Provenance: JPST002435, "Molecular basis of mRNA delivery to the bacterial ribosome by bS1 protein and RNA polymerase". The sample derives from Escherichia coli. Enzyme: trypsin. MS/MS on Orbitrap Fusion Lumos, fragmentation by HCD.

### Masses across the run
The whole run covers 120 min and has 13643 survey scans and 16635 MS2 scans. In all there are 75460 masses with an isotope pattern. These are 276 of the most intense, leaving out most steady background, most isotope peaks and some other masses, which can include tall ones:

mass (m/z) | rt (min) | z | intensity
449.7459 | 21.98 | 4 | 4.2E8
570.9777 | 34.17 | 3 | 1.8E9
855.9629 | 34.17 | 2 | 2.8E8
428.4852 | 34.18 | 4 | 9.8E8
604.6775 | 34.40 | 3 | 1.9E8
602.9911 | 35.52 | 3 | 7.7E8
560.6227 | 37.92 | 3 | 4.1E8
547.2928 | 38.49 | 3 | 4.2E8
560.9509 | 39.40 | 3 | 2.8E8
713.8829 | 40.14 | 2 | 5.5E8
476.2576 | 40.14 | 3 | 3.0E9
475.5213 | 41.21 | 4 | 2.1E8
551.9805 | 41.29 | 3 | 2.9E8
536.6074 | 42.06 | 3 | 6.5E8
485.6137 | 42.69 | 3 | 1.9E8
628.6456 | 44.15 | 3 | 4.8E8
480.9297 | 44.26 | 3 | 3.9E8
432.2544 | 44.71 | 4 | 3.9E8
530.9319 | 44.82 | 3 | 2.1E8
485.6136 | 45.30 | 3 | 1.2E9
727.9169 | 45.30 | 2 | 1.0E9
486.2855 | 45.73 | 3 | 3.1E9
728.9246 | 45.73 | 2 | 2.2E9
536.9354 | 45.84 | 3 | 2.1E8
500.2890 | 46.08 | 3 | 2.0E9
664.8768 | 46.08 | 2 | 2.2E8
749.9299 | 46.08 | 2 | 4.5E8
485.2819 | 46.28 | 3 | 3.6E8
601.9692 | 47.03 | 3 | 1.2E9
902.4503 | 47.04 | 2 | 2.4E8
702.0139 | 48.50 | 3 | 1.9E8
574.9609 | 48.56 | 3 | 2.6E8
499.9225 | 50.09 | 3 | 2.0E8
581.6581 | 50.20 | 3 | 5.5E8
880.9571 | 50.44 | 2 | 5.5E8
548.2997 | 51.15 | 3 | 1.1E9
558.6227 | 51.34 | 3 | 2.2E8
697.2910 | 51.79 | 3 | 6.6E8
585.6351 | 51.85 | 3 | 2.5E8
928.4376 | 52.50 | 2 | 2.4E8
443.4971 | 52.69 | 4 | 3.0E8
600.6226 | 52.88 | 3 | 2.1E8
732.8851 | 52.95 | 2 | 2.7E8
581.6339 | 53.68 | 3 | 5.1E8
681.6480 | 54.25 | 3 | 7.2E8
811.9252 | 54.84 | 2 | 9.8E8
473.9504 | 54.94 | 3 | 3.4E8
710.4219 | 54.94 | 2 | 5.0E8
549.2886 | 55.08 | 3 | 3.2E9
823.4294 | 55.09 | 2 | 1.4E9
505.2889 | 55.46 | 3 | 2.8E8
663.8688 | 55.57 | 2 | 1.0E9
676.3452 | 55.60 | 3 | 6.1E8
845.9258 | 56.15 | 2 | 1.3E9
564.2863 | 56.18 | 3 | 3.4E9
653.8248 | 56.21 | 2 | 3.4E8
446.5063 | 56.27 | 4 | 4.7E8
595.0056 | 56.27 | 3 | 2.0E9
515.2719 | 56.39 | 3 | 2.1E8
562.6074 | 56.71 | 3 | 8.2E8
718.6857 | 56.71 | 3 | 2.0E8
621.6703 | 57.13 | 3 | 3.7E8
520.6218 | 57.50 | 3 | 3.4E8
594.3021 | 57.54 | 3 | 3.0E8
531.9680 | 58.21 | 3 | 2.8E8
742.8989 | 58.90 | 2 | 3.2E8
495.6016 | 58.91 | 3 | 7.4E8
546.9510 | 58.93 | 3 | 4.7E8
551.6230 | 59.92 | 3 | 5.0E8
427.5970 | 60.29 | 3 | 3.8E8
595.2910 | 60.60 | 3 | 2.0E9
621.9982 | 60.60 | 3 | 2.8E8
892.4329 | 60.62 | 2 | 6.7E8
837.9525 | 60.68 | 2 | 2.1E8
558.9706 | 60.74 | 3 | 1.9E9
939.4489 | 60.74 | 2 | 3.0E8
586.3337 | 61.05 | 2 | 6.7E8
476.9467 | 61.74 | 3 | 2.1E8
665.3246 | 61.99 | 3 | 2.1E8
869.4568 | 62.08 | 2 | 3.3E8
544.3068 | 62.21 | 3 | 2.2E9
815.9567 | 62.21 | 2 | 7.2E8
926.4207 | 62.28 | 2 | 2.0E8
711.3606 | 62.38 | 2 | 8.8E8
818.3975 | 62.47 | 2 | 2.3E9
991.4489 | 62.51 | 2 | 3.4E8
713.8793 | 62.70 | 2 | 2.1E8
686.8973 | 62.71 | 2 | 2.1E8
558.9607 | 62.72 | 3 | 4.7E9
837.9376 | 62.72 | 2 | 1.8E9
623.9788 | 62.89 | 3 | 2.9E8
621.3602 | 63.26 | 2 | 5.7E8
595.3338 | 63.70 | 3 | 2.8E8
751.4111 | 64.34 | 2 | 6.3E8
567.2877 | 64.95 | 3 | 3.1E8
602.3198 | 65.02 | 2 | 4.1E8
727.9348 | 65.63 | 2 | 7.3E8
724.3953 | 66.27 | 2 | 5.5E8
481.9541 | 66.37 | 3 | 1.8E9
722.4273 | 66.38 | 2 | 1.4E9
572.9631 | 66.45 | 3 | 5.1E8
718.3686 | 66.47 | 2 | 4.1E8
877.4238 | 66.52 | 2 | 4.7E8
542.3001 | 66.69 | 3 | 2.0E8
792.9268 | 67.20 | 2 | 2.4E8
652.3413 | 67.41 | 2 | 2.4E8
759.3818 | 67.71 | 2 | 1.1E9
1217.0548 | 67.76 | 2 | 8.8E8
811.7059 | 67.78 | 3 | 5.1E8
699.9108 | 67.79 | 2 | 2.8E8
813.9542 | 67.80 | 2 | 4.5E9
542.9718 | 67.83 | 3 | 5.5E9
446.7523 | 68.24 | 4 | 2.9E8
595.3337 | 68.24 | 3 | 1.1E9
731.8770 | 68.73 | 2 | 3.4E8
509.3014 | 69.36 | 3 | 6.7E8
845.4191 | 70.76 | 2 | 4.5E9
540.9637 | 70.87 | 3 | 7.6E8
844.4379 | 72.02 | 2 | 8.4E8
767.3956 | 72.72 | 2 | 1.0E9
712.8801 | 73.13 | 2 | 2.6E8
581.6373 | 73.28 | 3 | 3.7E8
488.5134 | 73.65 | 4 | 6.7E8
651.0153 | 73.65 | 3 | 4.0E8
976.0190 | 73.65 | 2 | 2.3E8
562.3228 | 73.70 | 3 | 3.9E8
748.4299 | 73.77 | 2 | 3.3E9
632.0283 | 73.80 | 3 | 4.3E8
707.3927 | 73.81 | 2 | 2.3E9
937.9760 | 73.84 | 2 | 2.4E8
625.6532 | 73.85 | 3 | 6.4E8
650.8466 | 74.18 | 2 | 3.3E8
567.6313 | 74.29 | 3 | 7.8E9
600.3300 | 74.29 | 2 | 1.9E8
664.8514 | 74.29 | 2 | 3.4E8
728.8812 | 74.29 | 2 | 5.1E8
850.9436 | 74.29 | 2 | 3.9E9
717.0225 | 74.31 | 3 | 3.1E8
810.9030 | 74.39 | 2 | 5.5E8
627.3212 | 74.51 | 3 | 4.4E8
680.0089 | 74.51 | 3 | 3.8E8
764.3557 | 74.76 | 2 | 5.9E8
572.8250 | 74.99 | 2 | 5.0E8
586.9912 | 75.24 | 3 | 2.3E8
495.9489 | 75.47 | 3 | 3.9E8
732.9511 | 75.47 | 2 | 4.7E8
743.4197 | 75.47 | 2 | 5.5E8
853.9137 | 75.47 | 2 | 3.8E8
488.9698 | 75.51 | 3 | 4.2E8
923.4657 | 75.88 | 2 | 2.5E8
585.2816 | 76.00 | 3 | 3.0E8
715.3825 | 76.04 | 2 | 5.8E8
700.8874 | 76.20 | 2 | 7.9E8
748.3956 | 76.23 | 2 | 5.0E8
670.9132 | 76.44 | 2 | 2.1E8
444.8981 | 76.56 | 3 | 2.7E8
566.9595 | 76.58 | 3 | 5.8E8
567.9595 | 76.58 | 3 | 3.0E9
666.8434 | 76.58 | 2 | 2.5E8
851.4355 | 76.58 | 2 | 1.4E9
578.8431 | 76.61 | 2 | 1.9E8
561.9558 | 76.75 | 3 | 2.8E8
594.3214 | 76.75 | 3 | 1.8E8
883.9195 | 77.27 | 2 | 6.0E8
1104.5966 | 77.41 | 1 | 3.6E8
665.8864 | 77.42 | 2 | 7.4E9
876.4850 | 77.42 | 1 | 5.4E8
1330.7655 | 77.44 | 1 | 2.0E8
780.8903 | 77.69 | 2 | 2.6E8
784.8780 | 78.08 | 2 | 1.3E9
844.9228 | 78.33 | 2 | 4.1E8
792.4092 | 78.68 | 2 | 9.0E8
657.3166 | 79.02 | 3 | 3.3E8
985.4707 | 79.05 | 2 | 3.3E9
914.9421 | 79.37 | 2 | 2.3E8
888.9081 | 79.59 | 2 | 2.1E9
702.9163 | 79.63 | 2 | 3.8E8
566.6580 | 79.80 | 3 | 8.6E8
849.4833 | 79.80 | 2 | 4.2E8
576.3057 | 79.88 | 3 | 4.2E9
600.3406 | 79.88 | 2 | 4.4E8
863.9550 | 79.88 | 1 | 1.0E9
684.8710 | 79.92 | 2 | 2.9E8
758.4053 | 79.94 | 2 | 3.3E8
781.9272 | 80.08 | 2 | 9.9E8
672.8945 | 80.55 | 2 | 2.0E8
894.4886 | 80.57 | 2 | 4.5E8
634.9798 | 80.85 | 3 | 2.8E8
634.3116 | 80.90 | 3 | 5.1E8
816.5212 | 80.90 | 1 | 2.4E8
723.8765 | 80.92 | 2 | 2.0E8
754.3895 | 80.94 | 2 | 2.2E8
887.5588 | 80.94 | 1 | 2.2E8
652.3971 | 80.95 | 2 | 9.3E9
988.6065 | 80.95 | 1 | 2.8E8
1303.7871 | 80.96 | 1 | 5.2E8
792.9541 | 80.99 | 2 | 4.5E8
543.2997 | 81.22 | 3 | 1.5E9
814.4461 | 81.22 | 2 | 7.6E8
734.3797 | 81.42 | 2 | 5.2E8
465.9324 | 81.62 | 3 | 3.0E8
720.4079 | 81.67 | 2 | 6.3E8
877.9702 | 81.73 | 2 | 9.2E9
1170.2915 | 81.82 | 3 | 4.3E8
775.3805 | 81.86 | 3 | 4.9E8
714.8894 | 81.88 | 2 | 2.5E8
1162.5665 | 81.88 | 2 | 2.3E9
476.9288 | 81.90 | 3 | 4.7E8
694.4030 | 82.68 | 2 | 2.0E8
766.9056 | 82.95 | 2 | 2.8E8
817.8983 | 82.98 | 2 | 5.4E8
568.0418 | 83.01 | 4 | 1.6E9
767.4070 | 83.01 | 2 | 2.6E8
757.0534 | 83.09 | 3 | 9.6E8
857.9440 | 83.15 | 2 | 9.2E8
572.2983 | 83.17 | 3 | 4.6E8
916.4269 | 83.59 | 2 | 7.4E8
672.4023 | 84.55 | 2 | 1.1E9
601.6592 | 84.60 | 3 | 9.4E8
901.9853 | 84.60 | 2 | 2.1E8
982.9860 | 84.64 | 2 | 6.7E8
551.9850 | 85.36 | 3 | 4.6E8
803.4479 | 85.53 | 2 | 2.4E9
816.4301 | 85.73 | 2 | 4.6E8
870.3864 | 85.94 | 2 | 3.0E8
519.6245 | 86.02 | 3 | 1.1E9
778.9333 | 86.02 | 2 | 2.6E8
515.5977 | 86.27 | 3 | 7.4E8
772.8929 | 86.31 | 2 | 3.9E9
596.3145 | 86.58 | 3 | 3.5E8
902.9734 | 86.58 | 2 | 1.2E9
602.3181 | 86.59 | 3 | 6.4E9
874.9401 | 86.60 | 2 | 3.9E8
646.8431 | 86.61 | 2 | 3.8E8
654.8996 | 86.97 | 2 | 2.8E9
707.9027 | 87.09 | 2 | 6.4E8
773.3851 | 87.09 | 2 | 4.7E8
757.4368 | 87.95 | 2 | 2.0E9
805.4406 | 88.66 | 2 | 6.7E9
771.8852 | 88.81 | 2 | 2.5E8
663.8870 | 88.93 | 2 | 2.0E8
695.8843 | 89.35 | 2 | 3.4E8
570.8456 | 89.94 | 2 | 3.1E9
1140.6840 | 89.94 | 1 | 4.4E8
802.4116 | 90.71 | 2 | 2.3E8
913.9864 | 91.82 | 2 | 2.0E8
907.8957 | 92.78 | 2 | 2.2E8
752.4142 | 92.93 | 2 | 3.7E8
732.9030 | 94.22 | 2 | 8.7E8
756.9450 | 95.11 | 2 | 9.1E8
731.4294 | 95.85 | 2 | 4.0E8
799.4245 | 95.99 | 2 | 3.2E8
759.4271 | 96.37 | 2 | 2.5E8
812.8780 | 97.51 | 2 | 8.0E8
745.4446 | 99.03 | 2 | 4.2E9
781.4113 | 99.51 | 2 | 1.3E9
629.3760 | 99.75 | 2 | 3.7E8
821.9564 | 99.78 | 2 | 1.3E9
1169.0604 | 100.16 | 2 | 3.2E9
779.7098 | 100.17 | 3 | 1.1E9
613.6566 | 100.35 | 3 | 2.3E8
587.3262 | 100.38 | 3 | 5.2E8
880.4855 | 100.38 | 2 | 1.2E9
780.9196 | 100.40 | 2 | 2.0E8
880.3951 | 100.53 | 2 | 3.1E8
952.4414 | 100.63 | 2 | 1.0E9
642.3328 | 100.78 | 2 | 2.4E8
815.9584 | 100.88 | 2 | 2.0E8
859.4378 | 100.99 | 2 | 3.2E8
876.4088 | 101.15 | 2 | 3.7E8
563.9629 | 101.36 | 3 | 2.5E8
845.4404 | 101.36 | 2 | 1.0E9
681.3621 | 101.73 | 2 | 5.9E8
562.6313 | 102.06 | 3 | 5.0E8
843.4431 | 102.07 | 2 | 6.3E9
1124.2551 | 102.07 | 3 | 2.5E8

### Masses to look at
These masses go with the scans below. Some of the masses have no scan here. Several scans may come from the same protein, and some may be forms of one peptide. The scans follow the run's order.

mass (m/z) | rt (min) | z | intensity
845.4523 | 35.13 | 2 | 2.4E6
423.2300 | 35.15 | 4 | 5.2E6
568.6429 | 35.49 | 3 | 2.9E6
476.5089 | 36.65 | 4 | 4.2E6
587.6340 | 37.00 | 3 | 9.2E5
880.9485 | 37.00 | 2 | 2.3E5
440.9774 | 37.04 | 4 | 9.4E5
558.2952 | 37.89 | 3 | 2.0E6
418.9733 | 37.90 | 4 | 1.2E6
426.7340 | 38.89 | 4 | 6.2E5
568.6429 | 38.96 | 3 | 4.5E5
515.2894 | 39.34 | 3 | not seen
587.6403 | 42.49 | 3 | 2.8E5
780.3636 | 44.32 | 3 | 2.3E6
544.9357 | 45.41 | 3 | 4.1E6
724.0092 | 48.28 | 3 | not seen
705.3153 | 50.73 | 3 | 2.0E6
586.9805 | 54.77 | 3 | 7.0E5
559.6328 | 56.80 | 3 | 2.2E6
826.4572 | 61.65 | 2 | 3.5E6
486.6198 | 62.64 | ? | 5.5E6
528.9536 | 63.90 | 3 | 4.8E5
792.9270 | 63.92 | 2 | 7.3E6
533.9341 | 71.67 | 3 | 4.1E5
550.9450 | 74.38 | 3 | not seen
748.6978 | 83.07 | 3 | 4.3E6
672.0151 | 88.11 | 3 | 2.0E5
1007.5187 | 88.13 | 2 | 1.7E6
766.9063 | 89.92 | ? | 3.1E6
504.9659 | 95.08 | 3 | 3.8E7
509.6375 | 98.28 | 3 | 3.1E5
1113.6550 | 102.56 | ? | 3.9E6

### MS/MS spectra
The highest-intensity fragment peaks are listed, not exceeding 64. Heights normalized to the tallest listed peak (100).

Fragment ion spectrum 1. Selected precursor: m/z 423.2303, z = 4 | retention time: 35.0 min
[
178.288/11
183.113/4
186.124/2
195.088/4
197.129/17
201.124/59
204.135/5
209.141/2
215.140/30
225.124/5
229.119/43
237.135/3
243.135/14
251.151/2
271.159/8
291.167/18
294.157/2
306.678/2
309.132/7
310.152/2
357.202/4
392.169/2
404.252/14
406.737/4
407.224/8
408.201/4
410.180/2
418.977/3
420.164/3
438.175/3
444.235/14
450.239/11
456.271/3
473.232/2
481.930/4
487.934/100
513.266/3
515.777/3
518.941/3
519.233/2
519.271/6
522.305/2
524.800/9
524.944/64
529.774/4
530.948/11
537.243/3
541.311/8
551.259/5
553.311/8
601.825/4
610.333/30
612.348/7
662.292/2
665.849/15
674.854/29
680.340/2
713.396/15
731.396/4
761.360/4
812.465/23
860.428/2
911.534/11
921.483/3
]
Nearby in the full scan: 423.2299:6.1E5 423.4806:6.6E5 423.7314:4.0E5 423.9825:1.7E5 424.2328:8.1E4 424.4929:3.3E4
Proposed peptides:
  VELENGHVVTAHISGK (0.99)
Source protein: Translation initiation factor IF-1 (infA, P69224)
Assigned peaks: 204.135 y2 | 291.167 y3 | 404.252 y4 | 541.311 y5 | 271.159 y5^2+ | 612.348 y6 | 306.678 y6^2+ | 713.396 y7 | 357.202 y7^2+ | 812.465 y8 | 406.737 y8^2+ | 911.534 y9 | 456.271 y9^2+ | 524.800 y10^2+ | 553.311 y11^2+ | 610.333 y12^2+ | 407.224 y12^3+ | 674.854 y13^2+ | 450.239 y13^3+ | 731.396 y14^2+ | 487.934 y14^3+ | 530.948 y15^3+ | 229.119 b2 | 186.124 y2-H2O | 601.825 y12-NH3^2+ | 665.849 y13-H2O^2+ | 761.360 b7-H2O | 860.428 b8-H2O | 201.124 a2 | 418.977 prec-NH3^4+ | 195.088 internal GH | 209.141 internal HV-CO | 215.140 internal EL-CO | 225.124 internal EL-H2O | 237.135 internal HV | 243.135 internal EL | 251.151 internal HI | 294.157 internal GHV | 309.132 internal NGH | 310.152 internal TAH | 408.201 internal NGHV | 438.175 internal ENGH

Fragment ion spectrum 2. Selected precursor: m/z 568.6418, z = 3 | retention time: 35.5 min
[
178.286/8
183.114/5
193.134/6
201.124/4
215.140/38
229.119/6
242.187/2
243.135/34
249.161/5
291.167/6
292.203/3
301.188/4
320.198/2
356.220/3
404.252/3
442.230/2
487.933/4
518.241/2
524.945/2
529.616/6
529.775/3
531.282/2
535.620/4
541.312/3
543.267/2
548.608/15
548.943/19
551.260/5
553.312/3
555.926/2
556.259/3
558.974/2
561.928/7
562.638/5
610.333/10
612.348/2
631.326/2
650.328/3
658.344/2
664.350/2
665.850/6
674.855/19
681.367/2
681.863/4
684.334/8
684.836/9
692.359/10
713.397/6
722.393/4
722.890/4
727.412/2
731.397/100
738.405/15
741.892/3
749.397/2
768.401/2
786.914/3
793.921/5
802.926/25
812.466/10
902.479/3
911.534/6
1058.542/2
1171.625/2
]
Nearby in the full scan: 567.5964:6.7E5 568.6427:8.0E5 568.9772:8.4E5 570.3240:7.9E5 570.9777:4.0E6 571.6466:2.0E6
Compared with scan 1, the neutral mass is about 14.01 Da heavier. Shared peaks include that scan's y7, y8, y9, y11^2+, y12^2+, y13^2+, y14^2+ and y14^3+. Moved by the same mass, divided by the ion's charge: that scan's b2 to 243.135, y15^3+ to 535.620.
Proposed peptides:
  VE[Methyl]LENGHVVTAHISGK (0.90)
Source protein: Translation initiation factor IF-1 (infA, P69224)
Assigned peaks: 291.167 y3 | 404.252 y4 | 541.312 y5 | 612.348 y6 | 713.397 y7 | 812.466 y8 | 911.534 y9 | 553.312 y11^2+ | 610.333 y12^2+ | 674.855 y13^2+ | 731.397 y14^2+ | 487.933 y14^3+ | 802.926 y15^2+ | 535.620 y15^3+ | 243.135 b2 | 356.220 b3 | 665.850 y13-H2O^2+ | 722.393 y14-H2O^2+ | 722.890 y14-NH3^2+ | 793.921 y15-H2O^2+ | 741.892 b14-H2O^2+ | 215.140 a2 | 562.638 prec-H2O^3+ | 183.114 internal VT-H2O | 201.124 internal VT

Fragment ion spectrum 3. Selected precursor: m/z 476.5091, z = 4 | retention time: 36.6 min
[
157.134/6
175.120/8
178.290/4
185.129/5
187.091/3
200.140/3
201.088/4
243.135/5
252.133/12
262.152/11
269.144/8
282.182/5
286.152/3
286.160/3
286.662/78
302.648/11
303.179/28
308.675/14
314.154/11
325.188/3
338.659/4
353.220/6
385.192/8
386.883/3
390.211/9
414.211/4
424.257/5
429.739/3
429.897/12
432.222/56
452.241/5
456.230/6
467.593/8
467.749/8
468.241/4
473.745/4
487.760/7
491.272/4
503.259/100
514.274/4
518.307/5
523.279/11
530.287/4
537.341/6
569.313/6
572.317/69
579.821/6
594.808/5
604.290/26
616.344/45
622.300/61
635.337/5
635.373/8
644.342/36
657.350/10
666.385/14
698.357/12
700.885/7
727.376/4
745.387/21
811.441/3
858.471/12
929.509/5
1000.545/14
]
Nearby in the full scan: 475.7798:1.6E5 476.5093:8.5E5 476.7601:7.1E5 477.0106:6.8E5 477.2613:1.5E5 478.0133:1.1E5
Proposed peptides:
  GK[Methyl]NQLTFNQIALEEAGR (0.35)
Source protein: DNA polymerase I (polA, P00582), if the peptide is right
Assigned peaks: 175.120 y1 | 303.179 y3 | 432.222 y4 | 745.387 y7 | 858.471 y8 | 429.739 y8^2+ | 200.140 b2 | 523.279 b9^2+ | 579.821 b10^2+ | 286.152 y3-NH3 | 414.211 y4-H2O | 727.376 y7-H2O | 514.274 b9-H2O^2+

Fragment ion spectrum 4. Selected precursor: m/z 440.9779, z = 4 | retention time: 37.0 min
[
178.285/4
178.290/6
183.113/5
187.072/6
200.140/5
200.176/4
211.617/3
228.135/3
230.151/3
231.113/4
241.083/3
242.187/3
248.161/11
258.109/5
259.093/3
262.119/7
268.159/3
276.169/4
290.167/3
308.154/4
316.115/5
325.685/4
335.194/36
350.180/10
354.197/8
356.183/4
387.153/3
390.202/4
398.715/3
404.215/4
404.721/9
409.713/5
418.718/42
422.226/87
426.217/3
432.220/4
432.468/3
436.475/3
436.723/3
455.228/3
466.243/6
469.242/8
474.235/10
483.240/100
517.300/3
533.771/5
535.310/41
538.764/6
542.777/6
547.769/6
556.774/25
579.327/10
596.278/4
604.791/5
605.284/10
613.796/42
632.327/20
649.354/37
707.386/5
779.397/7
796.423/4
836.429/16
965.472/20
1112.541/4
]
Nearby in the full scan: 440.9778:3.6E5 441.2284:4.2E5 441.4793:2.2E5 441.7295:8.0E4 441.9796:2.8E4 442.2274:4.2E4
Proposed peptides:
  KAHEIAGEEFNLSSTK (0.99)
Source protein: DNA polymerase I (polA, P00582)
Assigned peaks: 248.161 y2 | 335.194 y3 | 422.226 y4 | 211.617 y4^2+ | 535.310 y5 | 268.159 y5^2+ | 649.354 y6 | 796.423 y7 | 398.715 y7^2+ | 200.140 b2 | 466.243 b4 | 579.327 b5 | 290.167 b5^2+ | 325.685 b6^2+ | 707.386 b7 | 354.197 b7^2+ | 836.429 b8 | 418.718 b8^2+ | 965.472 b9 | 483.240 b9^2+ | 1112.541 b10 | 556.774 b10^2+ | 613.796 b11^2+ | 230.151 y2-H2O | 404.215 y4-H2O | 517.300 y5-H2O | 632.327 y6-NH3 | 779.397 y7-NH3 | 390.202 y7-NH3^2+ | 183.113 b2-NH3 | 409.713 b8-H2O^2+ | 474.235 b9-H2O^2+ | 547.769 b10-H2O^2+ | 604.791 b11-H2O^2+ | 605.284 b11-NH3^2+ | 436.475 prec-H2O^4+ | 436.723 prec-NH3^4+ | 187.072 internal GE | 228.135 internal NL | 241.083 internal EE-H2O | 258.109 internal AGE | 259.093 internal EE | 262.119 internal FN | 316.115 internal GEE | 387.153 internal AGEE

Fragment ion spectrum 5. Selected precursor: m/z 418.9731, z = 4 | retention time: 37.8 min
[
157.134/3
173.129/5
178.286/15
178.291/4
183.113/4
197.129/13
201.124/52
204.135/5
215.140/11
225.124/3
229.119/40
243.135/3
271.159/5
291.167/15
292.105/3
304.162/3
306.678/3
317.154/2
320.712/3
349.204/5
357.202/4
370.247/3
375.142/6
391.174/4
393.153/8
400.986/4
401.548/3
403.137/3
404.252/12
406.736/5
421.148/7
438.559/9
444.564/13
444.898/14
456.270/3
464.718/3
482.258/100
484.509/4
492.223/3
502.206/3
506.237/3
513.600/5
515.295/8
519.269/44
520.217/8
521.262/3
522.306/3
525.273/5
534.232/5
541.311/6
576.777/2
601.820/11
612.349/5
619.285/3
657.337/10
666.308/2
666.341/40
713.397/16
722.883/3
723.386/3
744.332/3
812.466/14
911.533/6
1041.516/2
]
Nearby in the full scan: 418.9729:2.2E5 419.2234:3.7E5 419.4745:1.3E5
Against scan 1, the neutral mass is about 17.03 Da lighter. Shared peaks include that scan's y6, y6^2+, y7, y7^2+, y8, y8^2+, y9 and y9^2+. Moved by the same mass, divided by the ion's charge: scan 1's y12^2+ to 601.820, y12^3+ to 401.548, y13^2+ to 666.341, y13^3+ to 444.564, y14^2+ to 722.883.
Proposed peptides:
  VELEN[Ammonia-loss]GHVVTAHISGK (0.70)
Source protein: Translation initiation factor IF-1 (infA, P69224), if the peptide is right
Assigned peaks: 204.135 y2 | 291.167 y3 | 404.252 y4 | 541.311 y5 | 271.159 y5^2+ | 612.349 y6 | 306.678 y6^2+ | 713.397 y7 | 357.202 y7^2+ | 812.466 y8 | 406.736 y8^2+ | 911.533 y9 | 456.270 y9^2+ | 601.820 y12^2+ | 401.548 y12^3+ | 666.341 y13^2+ | 444.564 y13^3+ | 722.883 y14^2+ | 482.258 y14^3+ | 525.273 y15^3+ | 229.119 b2 | 657.337 y13-H2O^2+ | 744.332 b7-H2O | 201.124 a2 | 215.140 internal EL-CO | 225.124 internal EL-H2O | 243.135 internal EL | 292.105 internal N[Ammonia-loss]GH | 391.174 internal N[Ammonia-loss]GHV | 421.148 internal EN[Ammonia-loss]GH | 444.898 y13^3+ M+1 | 723.386 y14^2+ M+1

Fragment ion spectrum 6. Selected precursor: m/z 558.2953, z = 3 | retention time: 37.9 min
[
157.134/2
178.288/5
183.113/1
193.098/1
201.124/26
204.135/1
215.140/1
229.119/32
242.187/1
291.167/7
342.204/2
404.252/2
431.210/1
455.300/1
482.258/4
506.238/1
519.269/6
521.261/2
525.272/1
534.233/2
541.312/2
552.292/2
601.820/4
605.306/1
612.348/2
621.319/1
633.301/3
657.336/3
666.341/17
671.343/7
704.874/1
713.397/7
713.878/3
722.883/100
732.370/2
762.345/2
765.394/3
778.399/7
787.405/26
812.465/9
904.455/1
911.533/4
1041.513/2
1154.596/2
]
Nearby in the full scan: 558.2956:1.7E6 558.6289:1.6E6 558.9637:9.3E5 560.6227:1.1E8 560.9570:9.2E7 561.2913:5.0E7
Relative to scan 1, the neutral mass is about 17.03 Da lighter. Shared peaks include that scan's y2, y3, y4, y5, y6, y7, y8 and y9. Shifted by that mass, divided by the ion's charge: that scan's y12^2+ to 601.820, y13^2+ to 666.341, y14^2+ to 722.883, y14^3+ to 482.258, y15^3+ to 525.272.
Proposed peptides:
  VELEN[Ammonia-loss]GHVVTAHISGK (0.70)
Source protein: Translation initiation factor IF-1 (infA, P69224), if the peptide is right
Assigned peaks: 204.135 y2 | 291.167 y3 | 404.252 y4 | 541.312 y5 | 612.348 y6 | 713.397 y7 | 812.465 y8 | 911.533 y9 | 601.820 y12^2+ | 666.341 y13^2+ | 722.883 y14^2+ | 482.258 y14^3+ | 787.405 y15^2+ | 525.272 y15^3+ | 229.119 b2 | 342.204 b3 | 762.345 b7 | 431.210 b8^2+ | 657.336 y13-H2O^2+ | 713.878 y14-H2O^2+ | 778.399 y15-H2O^2+ | 201.124 a2 | 552.292 prec-H2O^3+

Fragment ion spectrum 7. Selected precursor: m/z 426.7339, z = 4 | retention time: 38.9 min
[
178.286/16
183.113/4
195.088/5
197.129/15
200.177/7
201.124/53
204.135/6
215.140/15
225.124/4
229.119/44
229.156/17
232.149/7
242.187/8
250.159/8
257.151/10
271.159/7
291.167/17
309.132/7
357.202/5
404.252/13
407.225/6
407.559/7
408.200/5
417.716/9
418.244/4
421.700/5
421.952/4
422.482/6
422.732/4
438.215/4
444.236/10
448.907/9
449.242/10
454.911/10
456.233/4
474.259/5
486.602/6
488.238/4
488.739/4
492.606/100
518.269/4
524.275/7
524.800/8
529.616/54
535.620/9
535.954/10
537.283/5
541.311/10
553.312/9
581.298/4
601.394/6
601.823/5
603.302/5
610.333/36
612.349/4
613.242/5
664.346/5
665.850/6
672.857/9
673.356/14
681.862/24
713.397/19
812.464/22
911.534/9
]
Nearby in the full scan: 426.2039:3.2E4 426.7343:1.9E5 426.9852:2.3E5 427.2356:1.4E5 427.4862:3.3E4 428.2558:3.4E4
Same neutral mass as scan 2, at another charge, but 3 min later. A modification may sit on another residue here, which would move the fragments between the two sites. Recurring here: that scan's y5, y6, y7, y8, y9, y11^2+, y12^2+ and y15^3+.
Proposed peptides:
  VELE[Methyl]NGHVVTAHISGK (0.90)
Source protein: Translation initiation factor IF-1 (infA, P69224)
Assigned peaks: 204.135 y2 | 291.167 y3 | 404.252 y4 | 541.311 y5 | 271.159 y5^2+ | 612.349 y6 | 713.397 y7 | 357.202 y7^2+ | 812.464 y8 | 911.534 y9 | 524.800 y10^2+ | 553.312 y11^2+ | 610.333 y12^2+ | 407.225 y12^3+ | 681.862 y13^2+ | 454.911 y13^3+ | 492.606 y14^3+ | 535.620 y15^3+ | 229.119 b2 | 601.823 y12-NH3^2+ | 672.857 y13-H2O^2+ | 581.298 b5-H2O | 438.215 b8-NH3^2+ | 201.124 a2 | 195.088 internal GH | 229.156 internal LE[Methyl]-CO | 257.151 internal LE[Methyl] | 309.132 internal NGH | 408.200 internal NGHV | 407.559 y12^3+ M+1 | 535.954 y15^3+ M+1 | 673.356 y13-H2O^2+ M+1

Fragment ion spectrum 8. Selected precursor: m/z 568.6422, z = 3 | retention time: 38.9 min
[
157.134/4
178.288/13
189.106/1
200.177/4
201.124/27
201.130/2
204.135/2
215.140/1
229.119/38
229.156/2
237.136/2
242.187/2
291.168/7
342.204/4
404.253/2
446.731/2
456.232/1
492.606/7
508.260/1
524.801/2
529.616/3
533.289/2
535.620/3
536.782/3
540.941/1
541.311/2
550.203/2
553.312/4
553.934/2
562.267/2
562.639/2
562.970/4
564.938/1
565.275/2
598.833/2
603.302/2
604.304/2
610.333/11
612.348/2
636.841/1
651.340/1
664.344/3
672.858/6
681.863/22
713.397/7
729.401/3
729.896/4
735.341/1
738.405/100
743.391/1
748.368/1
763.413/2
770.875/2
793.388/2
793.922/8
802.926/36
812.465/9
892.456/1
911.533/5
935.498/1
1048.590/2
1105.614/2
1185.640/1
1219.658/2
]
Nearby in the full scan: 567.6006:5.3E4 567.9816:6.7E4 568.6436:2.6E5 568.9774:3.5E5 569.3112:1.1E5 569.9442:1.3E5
The same precursor as scan 2, but 3 min later. A modification may sit on another residue here, which would move the fragments between the two sites. Recurring here: that scan's y6, y7, y8, y9, y11^2+, y12^2+, y15^2+ and y15^3+.
Proposed peptides:
  VELE[Methyl]NGHVVTAHISGK (0.90)
Source protein: Translation initiation factor IF-1 (infA, P69224)
Assigned peaks: 204.135 y2 | 291.168 y3 | 404.253 y4 | 541.311 y5 | 612.348 y6 | 713.397 y7 | 812.465 y8 | 911.533 y9 | 1048.590 y10 | 524.801 y10^2+ | 1105.614 y11 | 553.312 y11^2+ | 1219.658 y12 | 610.333 y12^2+ | 681.863 y13^2+ | 738.405 y14^2+ | 492.606 y14^3+ | 802.926 y15^2+ | 535.620 y15^3+ | 229.119 b2 | 342.204 b3 | 793.388 b7 | 892.456 b8 | 446.731 b8^2+ | 672.858 y13-H2O^2+ | 729.401 y14-H2O^2+ | 729.896 y14-NH3^2+ | 793.922 y15-H2O^2+ | 201.124 a2 | 562.639 prec-H2O^3+ | 562.970 prec-NH3^3+ | 237.136 internal HV

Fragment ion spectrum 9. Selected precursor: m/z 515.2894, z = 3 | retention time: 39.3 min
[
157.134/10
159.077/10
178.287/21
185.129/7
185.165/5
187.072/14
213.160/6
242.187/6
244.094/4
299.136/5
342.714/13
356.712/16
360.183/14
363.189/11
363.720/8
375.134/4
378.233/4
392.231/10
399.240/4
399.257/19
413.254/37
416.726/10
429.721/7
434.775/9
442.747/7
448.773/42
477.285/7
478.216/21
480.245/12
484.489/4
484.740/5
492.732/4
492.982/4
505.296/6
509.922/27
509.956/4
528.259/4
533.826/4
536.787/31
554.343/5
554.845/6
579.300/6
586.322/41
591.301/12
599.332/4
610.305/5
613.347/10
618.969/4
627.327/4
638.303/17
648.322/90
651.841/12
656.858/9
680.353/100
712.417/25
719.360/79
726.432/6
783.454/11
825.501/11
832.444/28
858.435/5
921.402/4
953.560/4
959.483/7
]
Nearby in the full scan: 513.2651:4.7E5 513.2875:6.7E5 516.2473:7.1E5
Proposed peptides:
  IKHYAVLAGIDSEK (0.99)
Source protein: Tyrosine recombinase XerD (xerD, Q8X574)
Assigned peaks: 363.189 y3 | 478.216 y4 | 591.301 y5 | 648.322 y6 | 719.360 y7 | 360.183 y7^2+ | 832.444 y8 | 416.726 y8^2+ | 651.841 y12^2+ | 242.187 b2 | 613.347 b5 | 712.417 b6 | 356.712 b6^2+ | 825.501 b7 | 413.254 b7^2+ | 448.773 b8^2+ | 953.560 b9 | 477.285 b9^2+ | 533.826 b10^2+ | 157.134 internal LA-CO | 185.129 internal LA | 185.165 internal VL-CO | 213.160 internal VL

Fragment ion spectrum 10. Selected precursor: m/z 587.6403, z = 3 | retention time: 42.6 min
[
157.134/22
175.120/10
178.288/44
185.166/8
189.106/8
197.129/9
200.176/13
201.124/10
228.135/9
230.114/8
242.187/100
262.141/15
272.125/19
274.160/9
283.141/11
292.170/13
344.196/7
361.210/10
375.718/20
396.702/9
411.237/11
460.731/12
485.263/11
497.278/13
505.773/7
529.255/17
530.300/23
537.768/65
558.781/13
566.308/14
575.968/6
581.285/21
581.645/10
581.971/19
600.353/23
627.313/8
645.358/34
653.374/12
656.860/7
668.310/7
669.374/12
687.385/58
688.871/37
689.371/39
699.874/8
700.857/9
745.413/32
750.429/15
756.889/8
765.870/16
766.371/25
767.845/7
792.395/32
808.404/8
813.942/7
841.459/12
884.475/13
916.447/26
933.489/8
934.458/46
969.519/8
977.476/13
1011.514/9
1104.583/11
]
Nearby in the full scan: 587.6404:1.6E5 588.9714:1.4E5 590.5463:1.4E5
Proposed peptides:
  KPQFVSPGQM[Oxidation]GNIVDK (0.99)
Source protein: 2-dehydro-3-deoxyphosphooctonate aldolase (kdsA, Q8XDE7)
Assigned peaks: 262.141 y2 | 361.210 y3 | 645.358 y6 | 792.395 y7 | 396.702 y7^2+ | 460.731 y8^2+ | 977.476 y9 | 537.768 y10^2+ | 581.285 y11^2+ | 600.353 b5 | 687.385 b6 | 344.196 b6^2+ | 841.459 b8 | 969.519 b9 | 485.263 b9^2+ | 558.781 b10^2+ | 700.857 b13^2+ | 505.773 y10-CH4SO^2+ | 529.255 y10-NH3^2+ | 808.404 y15-NH3^2+ | 292.170 b5-NH3^2+ | 669.374 b6-H2O | 566.308 prec-CH4SO^3+ | 283.141 internal PGQ

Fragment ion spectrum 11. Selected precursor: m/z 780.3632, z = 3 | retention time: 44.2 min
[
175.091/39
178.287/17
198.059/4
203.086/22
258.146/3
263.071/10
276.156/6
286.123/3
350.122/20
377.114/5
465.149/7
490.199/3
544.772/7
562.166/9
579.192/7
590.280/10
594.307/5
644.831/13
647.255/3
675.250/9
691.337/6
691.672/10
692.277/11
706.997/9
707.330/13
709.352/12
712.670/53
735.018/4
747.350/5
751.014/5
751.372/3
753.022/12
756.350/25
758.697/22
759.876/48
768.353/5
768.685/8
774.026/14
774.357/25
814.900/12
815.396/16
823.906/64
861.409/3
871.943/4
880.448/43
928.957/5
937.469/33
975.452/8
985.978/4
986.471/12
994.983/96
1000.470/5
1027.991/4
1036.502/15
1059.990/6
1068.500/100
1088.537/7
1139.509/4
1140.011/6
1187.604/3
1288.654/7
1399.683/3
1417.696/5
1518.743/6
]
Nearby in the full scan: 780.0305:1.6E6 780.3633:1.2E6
Proposed peptides: no reliable match

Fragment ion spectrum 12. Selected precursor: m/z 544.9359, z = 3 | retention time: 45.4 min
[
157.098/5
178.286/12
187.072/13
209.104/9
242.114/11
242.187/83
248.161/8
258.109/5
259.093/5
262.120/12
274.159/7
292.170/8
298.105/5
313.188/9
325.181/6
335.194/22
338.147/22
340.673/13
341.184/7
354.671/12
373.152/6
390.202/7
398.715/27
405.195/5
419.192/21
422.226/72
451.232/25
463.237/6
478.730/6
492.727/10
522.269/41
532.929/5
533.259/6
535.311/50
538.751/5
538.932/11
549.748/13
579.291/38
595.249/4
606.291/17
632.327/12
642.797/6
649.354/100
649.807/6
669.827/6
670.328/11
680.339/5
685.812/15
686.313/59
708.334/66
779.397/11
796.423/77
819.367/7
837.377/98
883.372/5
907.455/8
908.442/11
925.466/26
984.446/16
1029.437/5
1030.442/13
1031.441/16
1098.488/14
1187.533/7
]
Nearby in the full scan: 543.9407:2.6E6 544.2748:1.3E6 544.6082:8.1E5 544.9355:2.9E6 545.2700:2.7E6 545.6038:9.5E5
Compared with scan 4, this peptide measures about 128.10 Da lighter. The peaks in common include scan 4's y2, y3, y4, y5, y6, y7 and y7^2+. Shifted by that mass, divided by the ion's charge: scan 4's b4 to 338.147 (b3 here), b5 to 451.232 (b4 here), b7 to 579.291 (b6 here), b8 to 708.334 (b7 here), b8^2+ to 354.671 (b7^2+ here).
Proposed peptides:
  AHEIAGEEFNLSSTK (0.99)
Source protein: DNA polymerase I (polA, P00582)
Assigned peaks: 248.161 y2 | 335.194 y3 | 422.226 y4 | 535.311 y5 | 649.354 y6 | 325.181 y6^2+ | 796.423 y7 | 398.715 y7^2+ | 925.466 y8 | 463.237 y8^2+ | 209.104 b2 | 338.147 b3 | 451.232 b4 | 522.269 b5 | 579.291 b6 | 708.334 b7 | 354.671 b7^2+ | 837.377 b8 | 419.192 b8^2+ | 984.446 b9 | 492.727 b9^2+ | 1098.488 b10 | 549.748 b10^2+ | 606.291 b11^2+ | 649.807 b12^2+ | 632.327 y6-NH3 | 779.397 y7-NH3 | 390.202 y7-NH3^2+ | 907.455 y8-H2O | 908.442 y8-NH3 | 819.367 b8-H2O | 680.339 a7 | 538.932 prec-H2O^3+ | 187.072 internal GE | 258.109 internal AGE | 259.093 internal EE | 262.120 internal FN

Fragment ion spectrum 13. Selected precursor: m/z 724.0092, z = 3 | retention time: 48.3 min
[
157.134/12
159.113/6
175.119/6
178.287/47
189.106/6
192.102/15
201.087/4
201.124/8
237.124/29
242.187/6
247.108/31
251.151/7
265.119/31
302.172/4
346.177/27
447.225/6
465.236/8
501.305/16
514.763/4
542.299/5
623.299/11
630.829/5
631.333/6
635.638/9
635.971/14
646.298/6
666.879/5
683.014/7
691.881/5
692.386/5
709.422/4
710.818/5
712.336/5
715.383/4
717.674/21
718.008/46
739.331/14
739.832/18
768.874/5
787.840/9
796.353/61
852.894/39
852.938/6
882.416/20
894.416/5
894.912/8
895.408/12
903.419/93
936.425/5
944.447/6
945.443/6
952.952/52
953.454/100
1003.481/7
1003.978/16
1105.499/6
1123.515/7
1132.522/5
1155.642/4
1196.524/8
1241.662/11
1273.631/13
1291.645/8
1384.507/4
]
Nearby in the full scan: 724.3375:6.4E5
Proposed peptides:
  YTVTLNGESNHAGTTPMGYR as its M+1 isotope (0.99)
Source protein: Allantoate amidohydrolase (allC, P77425)
Assigned peaks: 175.119 y1 | 623.299 y5 | 882.416 y8 | 953.454 y9 | 646.298 y12^2+ | 710.818 y13^2+ | 739.331 y14^2+ | 796.353 y15^2+ | 852.894 y16^2+ | 903.419 y17^2+ | 952.952 y18^2+ | 635.638 y18^3+ | 1003.481 y19^2+ | 265.119 b2 | 465.236 b4 | 936.425 y9-NH3 | 787.840 y15-NH3^2+ | 894.416 y17-H2O^2+ | 894.912 y17-NH3^2+ | 944.447 y18-NH3^2+ | 247.108 b2-H2O | 346.177 b3-H2O | 447.225 b4-H2O | 237.124 a2 | 717.674 prec-H2O^3+ | 201.124 internal TV | 302.172 internal TVT | 635.971 y18^3+ M+1 | 718.008 prec-H2O^3+ M+1 | 739.832 y14^2+ M+1 | 895.408 y17-NH3^2+ M+1 | 1003.978 y19^2+ M+1

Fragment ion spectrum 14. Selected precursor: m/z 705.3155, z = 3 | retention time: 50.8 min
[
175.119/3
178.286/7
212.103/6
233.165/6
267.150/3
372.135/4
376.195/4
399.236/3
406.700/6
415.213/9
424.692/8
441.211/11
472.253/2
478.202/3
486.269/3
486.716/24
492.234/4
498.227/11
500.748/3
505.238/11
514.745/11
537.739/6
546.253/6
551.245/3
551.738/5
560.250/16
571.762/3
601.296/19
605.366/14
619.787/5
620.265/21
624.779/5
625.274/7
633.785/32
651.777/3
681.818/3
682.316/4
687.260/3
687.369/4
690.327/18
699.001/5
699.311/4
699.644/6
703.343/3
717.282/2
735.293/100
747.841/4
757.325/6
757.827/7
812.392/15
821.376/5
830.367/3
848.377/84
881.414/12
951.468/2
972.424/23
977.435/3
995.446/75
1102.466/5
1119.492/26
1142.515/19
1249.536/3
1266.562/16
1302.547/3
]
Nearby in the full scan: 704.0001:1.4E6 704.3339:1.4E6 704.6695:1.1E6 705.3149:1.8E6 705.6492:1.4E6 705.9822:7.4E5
Proposed peptides:
  KAAQSDPNC[Carbamidomethyl]FFIDDENSR (0.99)
Source protein: D-serine dehydratase (dsdA, P00926)
Assigned peaks: 175.119 y1 | 376.195 y3 | 505.238 y4 | 620.265 y5 | 735.293 y6 | 848.377 y7 | 424.692 y7^2+ | 995.446 y8 | 498.227 y8^2+ | 1142.515 y9 | 571.762 y9^2+ | 1302.547 y10 | 651.777 y10^2+ | 757.325 y12^2+ | 399.236 b4 | 486.269 b5 | 601.296 b6 | 812.392 b8 | 406.700 b8^2+ | 972.424 b9 | 486.716 b9^2+ | 1119.492 b10 | 560.250 b10^2+ | 1266.562 b11 | 633.785 b11^2+ | 690.327 b12^2+ | 747.841 b13^2+ | 717.282 y6-H2O | 830.367 y7-H2O | 977.435 y8-H2O | 478.202 b9-NH3^2+ | 1102.466 b10-NH3 | 551.245 b10-H2O^2+ | 551.738 b10-NH3^2+ | 1249.536 b11-NH3 | 624.779 b11-H2O^2+ | 625.274 b11-NH3^2+ | 681.818 b12-NH3^2+ | 699.311 prec-H2O^3+ | 699.644 prec-NH3^3+ | 212.103 internal PN | 372.135 internal PNC[Carbamidomethyl] | 682.316 b12-NH3^2+ M+1 | 757.827 y12^2+ M+1

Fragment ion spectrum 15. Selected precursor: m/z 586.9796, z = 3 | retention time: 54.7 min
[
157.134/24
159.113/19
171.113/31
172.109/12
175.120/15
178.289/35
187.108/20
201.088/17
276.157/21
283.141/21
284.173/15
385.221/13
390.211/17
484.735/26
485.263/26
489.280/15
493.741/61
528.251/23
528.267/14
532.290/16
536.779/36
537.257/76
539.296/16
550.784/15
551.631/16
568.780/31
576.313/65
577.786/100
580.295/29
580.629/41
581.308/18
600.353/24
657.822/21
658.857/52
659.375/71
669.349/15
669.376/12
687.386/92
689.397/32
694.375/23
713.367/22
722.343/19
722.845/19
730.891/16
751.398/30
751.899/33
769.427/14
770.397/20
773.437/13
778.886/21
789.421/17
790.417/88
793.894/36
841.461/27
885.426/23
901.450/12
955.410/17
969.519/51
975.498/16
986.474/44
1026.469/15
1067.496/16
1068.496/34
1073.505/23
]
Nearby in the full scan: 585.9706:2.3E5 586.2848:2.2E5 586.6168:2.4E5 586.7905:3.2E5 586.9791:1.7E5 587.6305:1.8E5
Proposed peptides: none found

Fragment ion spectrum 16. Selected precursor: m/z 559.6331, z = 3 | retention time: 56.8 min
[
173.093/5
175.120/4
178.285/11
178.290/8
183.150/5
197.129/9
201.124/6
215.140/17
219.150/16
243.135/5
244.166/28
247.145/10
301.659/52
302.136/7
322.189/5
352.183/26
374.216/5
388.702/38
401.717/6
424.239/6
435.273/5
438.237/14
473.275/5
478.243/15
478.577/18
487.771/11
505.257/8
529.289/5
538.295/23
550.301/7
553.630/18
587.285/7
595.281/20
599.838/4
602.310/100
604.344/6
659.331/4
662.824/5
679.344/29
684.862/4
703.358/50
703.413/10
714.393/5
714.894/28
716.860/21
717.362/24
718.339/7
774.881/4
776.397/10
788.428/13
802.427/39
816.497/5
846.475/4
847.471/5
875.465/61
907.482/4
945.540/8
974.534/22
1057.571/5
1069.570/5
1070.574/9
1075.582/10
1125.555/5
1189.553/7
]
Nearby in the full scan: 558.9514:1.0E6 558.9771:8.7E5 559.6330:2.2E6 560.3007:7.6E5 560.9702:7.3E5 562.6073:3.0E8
Proposed peptides:
  AIHIDEPVVTPMQAR (0.99)
Source protein: Glutaminase 2 (glsA2, P0A6W2)
Assigned peaks: 175.120 y1 | 374.216 y3 | 505.257 y4 | 602.310 y5 | 301.659 y5^2+ | 703.358 y6 | 352.183 y6^2+ | 802.427 y7 | 401.717 y7^2+ | 322.189 b3 | 435.273 b4 | 550.301 b5 | 679.344 b6 | 776.397 b7 | 388.702 b7^2+ | 875.465 b8 | 438.237 b8^2+ | 974.534 b9 | 487.771 b9^2+ | 1075.582 b10 | 538.295 b10^2+ | 1057.571 b10-H2O | 529.289 b10-H2O^2+ | 847.471 a8 | 553.630 prec-H2O^3+ | 197.129 internal PV | 201.124 internal VT

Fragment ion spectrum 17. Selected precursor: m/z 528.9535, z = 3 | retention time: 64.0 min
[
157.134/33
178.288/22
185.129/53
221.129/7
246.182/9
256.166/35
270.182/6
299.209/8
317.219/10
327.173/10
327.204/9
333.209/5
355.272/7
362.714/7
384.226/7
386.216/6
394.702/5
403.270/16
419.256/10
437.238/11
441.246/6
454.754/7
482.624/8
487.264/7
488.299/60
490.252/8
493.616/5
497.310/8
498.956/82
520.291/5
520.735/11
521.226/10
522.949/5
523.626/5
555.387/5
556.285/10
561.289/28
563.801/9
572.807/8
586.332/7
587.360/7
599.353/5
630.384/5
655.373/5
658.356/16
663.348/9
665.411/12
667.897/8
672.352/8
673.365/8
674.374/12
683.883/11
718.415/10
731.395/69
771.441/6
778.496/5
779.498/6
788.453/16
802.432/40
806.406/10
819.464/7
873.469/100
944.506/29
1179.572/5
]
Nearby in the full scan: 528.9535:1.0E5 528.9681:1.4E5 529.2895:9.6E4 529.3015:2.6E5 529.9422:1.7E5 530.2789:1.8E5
Proposed peptides:
  AAINAPMQGTAADIIK (0.90)
Source protein: DNA polymerase I (polA, P00582)
Assigned peaks: 630.384 y6 | 788.453 y8 | 572.807 y11^2+ | 256.166 b3 | 441.246 b5 | 355.272 y3-H2O | 386.216 y8-NH3^2+ | 563.801 y11-H2O^2+ | 520.291 b6-H2O | 522.949 prec-H2O^3+

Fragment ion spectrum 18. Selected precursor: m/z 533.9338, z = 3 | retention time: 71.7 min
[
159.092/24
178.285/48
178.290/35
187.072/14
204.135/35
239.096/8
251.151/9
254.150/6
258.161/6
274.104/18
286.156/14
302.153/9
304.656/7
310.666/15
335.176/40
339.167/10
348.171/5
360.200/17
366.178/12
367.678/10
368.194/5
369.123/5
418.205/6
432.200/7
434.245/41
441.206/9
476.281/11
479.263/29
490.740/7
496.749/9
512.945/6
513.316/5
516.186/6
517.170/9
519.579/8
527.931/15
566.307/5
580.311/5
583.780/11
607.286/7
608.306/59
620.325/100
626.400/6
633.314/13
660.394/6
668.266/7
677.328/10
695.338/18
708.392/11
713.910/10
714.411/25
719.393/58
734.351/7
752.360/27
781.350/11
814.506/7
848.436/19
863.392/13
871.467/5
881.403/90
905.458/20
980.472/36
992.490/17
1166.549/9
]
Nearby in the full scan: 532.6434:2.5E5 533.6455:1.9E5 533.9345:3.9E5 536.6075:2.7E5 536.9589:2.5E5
Proposed peptides:
  HLDLESGEVWVMGK (0.99)
Source protein: Tyrosine recombinase XerC (xerC, Q8X4T6)
Assigned peaks: 204.135 y2 | 335.176 y3 | 434.245 y4 | 620.325 y5 | 310.666 y5^2+ | 719.393 y6 | 360.200 y6^2+ | 848.436 y7 | 905.458 y8 | 992.490 y9 | 496.749 y9^2+ | 251.151 b2 | 366.178 b3 | 479.263 b4 | 608.306 b5 | 304.656 b5^2+ | 695.338 b6 | 348.171 b6^2+ | 752.360 b7 | 881.403 b8 | 441.206 b8^2+ | 980.472 b9 | 490.740 b9^2+ | 1166.549 b10 | 583.780 b10^2+ | 633.314 b11^2+ | 302.153 y5-NH3^2+ | 677.328 b6-H2O | 339.167 b6-H2O^2+ | 734.351 b7-H2O | 367.678 b7-H2O^2+ | 863.392 b8-H2O | 432.200 b8-H2O^2+ | 580.311 a5 | 527.931 prec-H2O^3+ | 187.072 internal GE | 258.161 internal VW-CO | 274.104 internal ESG | 286.156 internal VW | 159.092 immonium W

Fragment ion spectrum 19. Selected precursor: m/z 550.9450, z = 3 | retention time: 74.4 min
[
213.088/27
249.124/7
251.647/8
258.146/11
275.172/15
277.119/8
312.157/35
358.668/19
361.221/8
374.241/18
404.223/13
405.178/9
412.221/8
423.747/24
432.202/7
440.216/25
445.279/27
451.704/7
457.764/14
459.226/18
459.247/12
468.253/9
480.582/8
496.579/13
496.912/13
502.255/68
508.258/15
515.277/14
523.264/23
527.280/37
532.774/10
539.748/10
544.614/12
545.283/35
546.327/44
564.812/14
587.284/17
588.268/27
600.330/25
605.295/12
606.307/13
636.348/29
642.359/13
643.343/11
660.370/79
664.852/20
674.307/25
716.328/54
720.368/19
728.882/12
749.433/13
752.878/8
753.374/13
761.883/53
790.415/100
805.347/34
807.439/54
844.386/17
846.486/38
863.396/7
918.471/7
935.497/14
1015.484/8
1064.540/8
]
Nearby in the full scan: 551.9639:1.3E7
Proposed peptides:
  GAPDVFEQFNTAVQK (0.99)
Source protein: Leucine-responsive regulatory protein (lrp, P0ACJ2)
Assigned peaks: 275.172 y2 | 374.241 y3 | 445.279 y4 | 546.327 y5 | 660.370 y6 | 807.439 y7 | 404.223 y7^2+ | 935.497 y8 | 468.253 y8^2+ | 1064.540 y9 | 532.774 y9^2+ | 606.307 y10^2+ | 761.883 y13^2+ | 508.258 y13^3+ | 440.216 b5 | 587.284 b6 | 716.328 b7 | 844.386 b8 | 258.146 y2-NH3 | 642.359 y6-H2O | 643.343 y6-NH3 | 790.415 y7-NH3 | 918.471 y8-NH3 | 459.247 y8-H2O^2+ | 752.878 y13-H2O^2+ | 753.374 y13-NH3^2+ | 412.221 a5 | 213.088 internal PD | 249.124 internal FE-CO | 277.119 internal FE | 312.157 internal PDV | 405.178 internal FEQ | 459.226 internal PDVF | 588.268 internal PDVFE

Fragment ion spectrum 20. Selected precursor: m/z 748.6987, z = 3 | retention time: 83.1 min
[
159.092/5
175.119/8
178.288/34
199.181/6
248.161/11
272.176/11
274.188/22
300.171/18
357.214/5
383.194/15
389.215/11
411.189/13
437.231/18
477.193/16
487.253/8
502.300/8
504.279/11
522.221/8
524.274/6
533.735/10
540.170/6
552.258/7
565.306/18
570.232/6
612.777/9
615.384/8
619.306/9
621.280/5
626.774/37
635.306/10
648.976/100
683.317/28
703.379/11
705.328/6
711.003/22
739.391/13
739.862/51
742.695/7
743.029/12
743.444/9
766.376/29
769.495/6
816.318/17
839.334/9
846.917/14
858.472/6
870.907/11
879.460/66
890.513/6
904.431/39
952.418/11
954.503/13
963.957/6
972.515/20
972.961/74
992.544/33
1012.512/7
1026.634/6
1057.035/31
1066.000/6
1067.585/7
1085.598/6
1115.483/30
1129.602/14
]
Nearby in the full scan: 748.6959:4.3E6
Proposed peptides:
  IWHDGDDLYHIIFDQQTK (0.99)
Source protein: tRNA/tmRNA (uracil-C(5))-methyltransferase (trmA, Q8X723)
Assigned peaks: 248.161 y2 | 504.279 y4 | 619.306 y5 | 766.376 y6 | 879.460 y7 | 992.544 y8 | 1129.602 y9 | 565.306 y9^2+ | 703.379 y11^2+ | 846.917 y14^2+ | 904.431 y15^2+ | 972.961 y16^2+ | 648.976 y16^3+ | 1066.000 y17^2+ | 711.003 y17^3+ | 300.171 b2 | 437.231 b3 | 552.258 b4 | 839.334 b7 | 952.418 b8 | 1115.483 b9 | 626.774 b10^2+ | 683.317 b11^2+ | 739.862 b12^2+ | 870.907 b14^2+ | 487.253 y4-NH3 | 963.957 y16-H2O^2+ | 272.176 a2 | 742.695 prec-H2O^3+ | 743.029 prec-NH3^3+ | 159.092 immonium W

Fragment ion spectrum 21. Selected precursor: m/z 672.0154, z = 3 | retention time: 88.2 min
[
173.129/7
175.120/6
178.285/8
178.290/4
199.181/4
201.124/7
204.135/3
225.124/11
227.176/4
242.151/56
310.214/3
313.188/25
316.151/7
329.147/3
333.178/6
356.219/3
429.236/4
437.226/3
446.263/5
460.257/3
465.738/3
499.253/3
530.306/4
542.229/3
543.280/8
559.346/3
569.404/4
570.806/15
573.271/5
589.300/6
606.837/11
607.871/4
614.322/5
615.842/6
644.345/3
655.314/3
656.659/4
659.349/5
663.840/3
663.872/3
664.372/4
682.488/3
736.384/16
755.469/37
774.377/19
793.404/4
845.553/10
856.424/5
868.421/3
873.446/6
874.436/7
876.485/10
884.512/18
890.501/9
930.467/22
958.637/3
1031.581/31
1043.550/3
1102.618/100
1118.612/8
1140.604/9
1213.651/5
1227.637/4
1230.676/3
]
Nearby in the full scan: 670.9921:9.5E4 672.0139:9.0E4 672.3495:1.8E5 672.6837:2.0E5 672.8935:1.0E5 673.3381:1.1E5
Proposed peptides:
  SLDINPFSPIGVDEQQVR (0.99)
Source protein: Glutamate--cysteine ligase (gshA, Q8X900)
Assigned peaks: 175.120 y1 | 530.306 y4 | 659.349 y5 | 774.377 y6 | 873.446 y7 | 437.226 y7^2+ | 930.467 y8 | 465.738 y8^2+ | 1043.550 y9 | 1140.604 y10 | 570.806 y10^2+ | 1227.637 y11 | 614.322 y11^2+ | 736.384 y13^2+ | 793.404 y14^2+ | 201.124 b2 | 316.151 b3 | 429.236 b4 | 543.280 b5 | 874.436 b8 | 856.424 b8-H2O | 173.129 a2

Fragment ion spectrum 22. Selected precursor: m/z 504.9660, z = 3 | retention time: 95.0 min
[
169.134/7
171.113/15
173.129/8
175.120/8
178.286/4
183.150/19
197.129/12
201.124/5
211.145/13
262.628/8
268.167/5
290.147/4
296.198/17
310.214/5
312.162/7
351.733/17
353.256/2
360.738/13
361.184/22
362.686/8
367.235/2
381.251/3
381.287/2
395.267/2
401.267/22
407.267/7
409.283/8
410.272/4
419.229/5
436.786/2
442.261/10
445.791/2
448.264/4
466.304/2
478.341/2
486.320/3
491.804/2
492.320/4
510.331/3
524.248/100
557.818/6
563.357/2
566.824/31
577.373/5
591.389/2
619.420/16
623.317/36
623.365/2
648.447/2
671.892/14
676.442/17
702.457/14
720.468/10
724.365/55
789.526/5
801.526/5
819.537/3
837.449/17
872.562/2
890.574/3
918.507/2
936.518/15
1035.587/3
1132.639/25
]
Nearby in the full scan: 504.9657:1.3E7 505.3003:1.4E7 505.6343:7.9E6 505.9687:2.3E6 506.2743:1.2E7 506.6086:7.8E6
Proposed peptides:
  GLPIPVVITVYADR (0.99)
Source protein: Large ribosomal subunit protein uL11 (rplK, P0A7J9)
Assigned peaks: 175.120 y1 | 290.147 y2 | 361.184 y3 | 524.248 y4 | 262.628 y4^2+ | 623.317 y5 | 312.162 y5^2+ | 724.365 y6 | 362.686 y6^2+ | 837.449 y7 | 419.229 y7^2+ | 936.518 y8 | 1035.587 y9 | 1132.639 y10 | 566.824 y10^2+ | 623.365 y11^2+ | 671.892 y12^2+ | 448.264 y12^3+ | 171.113 b2 | 268.167 b3 | 381.251 b4 | 577.373 b6 | 676.442 b7 | 789.526 b8 | 890.574 b9 | 918.507 y8-H2O | 557.818 y10-H2O^2+ | 872.562 b9-H2O | 353.256 a4 | 648.447 a7 | 169.134 internal PV-CO | 173.129 internal TV-CO | 183.150 internal LP-CO | 197.129 internal PV | 201.124 internal TV | 211.145 internal LP | 296.198 internal PVV | 310.214 internal IPV | 407.267 internal PIPV | 409.283 internal IPVV | 510.331 internal PVVIT | 619.420 internal PIPVVI

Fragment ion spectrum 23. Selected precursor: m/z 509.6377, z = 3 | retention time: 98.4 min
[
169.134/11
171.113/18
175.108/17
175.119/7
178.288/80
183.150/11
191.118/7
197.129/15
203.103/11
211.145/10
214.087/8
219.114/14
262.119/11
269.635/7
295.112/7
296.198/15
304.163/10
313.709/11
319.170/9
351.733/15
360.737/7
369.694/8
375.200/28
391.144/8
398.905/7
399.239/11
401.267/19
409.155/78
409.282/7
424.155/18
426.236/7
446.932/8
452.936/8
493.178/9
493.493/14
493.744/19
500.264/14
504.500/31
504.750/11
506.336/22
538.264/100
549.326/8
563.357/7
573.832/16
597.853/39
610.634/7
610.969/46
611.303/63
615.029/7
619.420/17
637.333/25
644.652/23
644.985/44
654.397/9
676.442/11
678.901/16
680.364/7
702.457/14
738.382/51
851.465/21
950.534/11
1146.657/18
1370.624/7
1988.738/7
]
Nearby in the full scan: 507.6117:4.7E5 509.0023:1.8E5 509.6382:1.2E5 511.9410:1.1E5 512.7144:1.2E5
Proposed peptides: not identified

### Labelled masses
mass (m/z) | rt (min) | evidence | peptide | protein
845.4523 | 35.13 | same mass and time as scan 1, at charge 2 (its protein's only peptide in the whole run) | VELENGHVVTAHISGK | infA (rests on one peptide)
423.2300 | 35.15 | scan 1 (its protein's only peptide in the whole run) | VELENGHVVTAHISGK | infA (rests on one peptide)
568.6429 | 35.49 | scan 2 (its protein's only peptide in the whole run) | VE[Methyl]LENGHVVTAHISGK | infA (rests on one peptide)
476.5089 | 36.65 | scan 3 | GK[Methyl]NQLTFNQIALEEAGR (only a guess) | polA, if the peptide is right
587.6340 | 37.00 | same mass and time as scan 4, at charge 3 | KAHEIAGEEFNLSSTK | polA
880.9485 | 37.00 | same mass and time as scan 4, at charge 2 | KAHEIAGEEFNLSSTK | polA
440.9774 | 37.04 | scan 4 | KAHEIAGEEFNLSSTK | polA
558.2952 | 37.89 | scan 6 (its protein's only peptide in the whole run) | VELEN[Ammonia-loss]GHVVTAHISGK (uncertain) | infA, if the peptide is right (rests on one peptide)
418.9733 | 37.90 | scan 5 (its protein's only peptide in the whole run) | VELEN[Ammonia-loss]GHVVTAHISGK (uncertain) | infA, if the peptide is right (rests on one peptide)
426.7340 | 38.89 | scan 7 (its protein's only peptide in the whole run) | VELE[Methyl]NGHVVTAHISGK | infA (rests on one peptide)
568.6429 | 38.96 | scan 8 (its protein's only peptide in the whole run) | VELE[Methyl]NGHVVTAHISGK | infA (rests on one peptide)
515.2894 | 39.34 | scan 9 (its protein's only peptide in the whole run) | IKHYAVLAGIDSEK | xerD (rests on one peptide)
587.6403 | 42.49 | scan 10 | KPQFVSPGQM[Oxidation]GNIVDK | kdsA
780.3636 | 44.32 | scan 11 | unknown | -
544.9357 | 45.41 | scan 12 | AHEIAGEEFNLSSTK | polA
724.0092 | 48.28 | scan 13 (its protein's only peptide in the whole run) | YTVTLNGESNHAGTTPMGYR as its M+1 isotope | allC (rests on one peptide)
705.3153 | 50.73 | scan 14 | KAAQSDPNC[Carbamidomethyl]FFIDDENSR | dsdA
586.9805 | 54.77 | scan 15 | unknown | -
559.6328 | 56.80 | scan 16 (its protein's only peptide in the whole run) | AIHIDEPVVTPMQAR | glsA2 (rests on one peptide)
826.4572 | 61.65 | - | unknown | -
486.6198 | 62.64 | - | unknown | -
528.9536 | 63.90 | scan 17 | AAINAPMQGTAADIIK | polA
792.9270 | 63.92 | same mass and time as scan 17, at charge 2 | AAINAPMQGTAADIIK | polA
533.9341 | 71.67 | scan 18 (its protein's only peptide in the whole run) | HLDLESGEVWVMGK | xerC (rests on one peptide)
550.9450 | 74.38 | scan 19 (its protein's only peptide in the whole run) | GAPDVFEQFNTAVQK | lrp (rests on one peptide)
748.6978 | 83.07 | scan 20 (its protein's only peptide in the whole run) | IWHDGDDLYHIIFDQQTK | trmA (rests on one peptide)
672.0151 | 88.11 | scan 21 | SLDINPFSPIGVDEQQVR | gshA
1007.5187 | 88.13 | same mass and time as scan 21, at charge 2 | SLDINPFSPIGVDEQQVR | gshA
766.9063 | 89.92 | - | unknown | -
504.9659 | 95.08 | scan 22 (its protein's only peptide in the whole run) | GLPIPVVITVYADR | rplK (rests on one peptide)
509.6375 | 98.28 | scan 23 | unknown | -
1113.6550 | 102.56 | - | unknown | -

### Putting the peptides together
- Scans 4, 12 and 17: 3 peptides of DNA polymerase I (polA, P00582). These scans cover residues 569-584 and 842-857 of its 928 residues. Scan 3 may belong here too.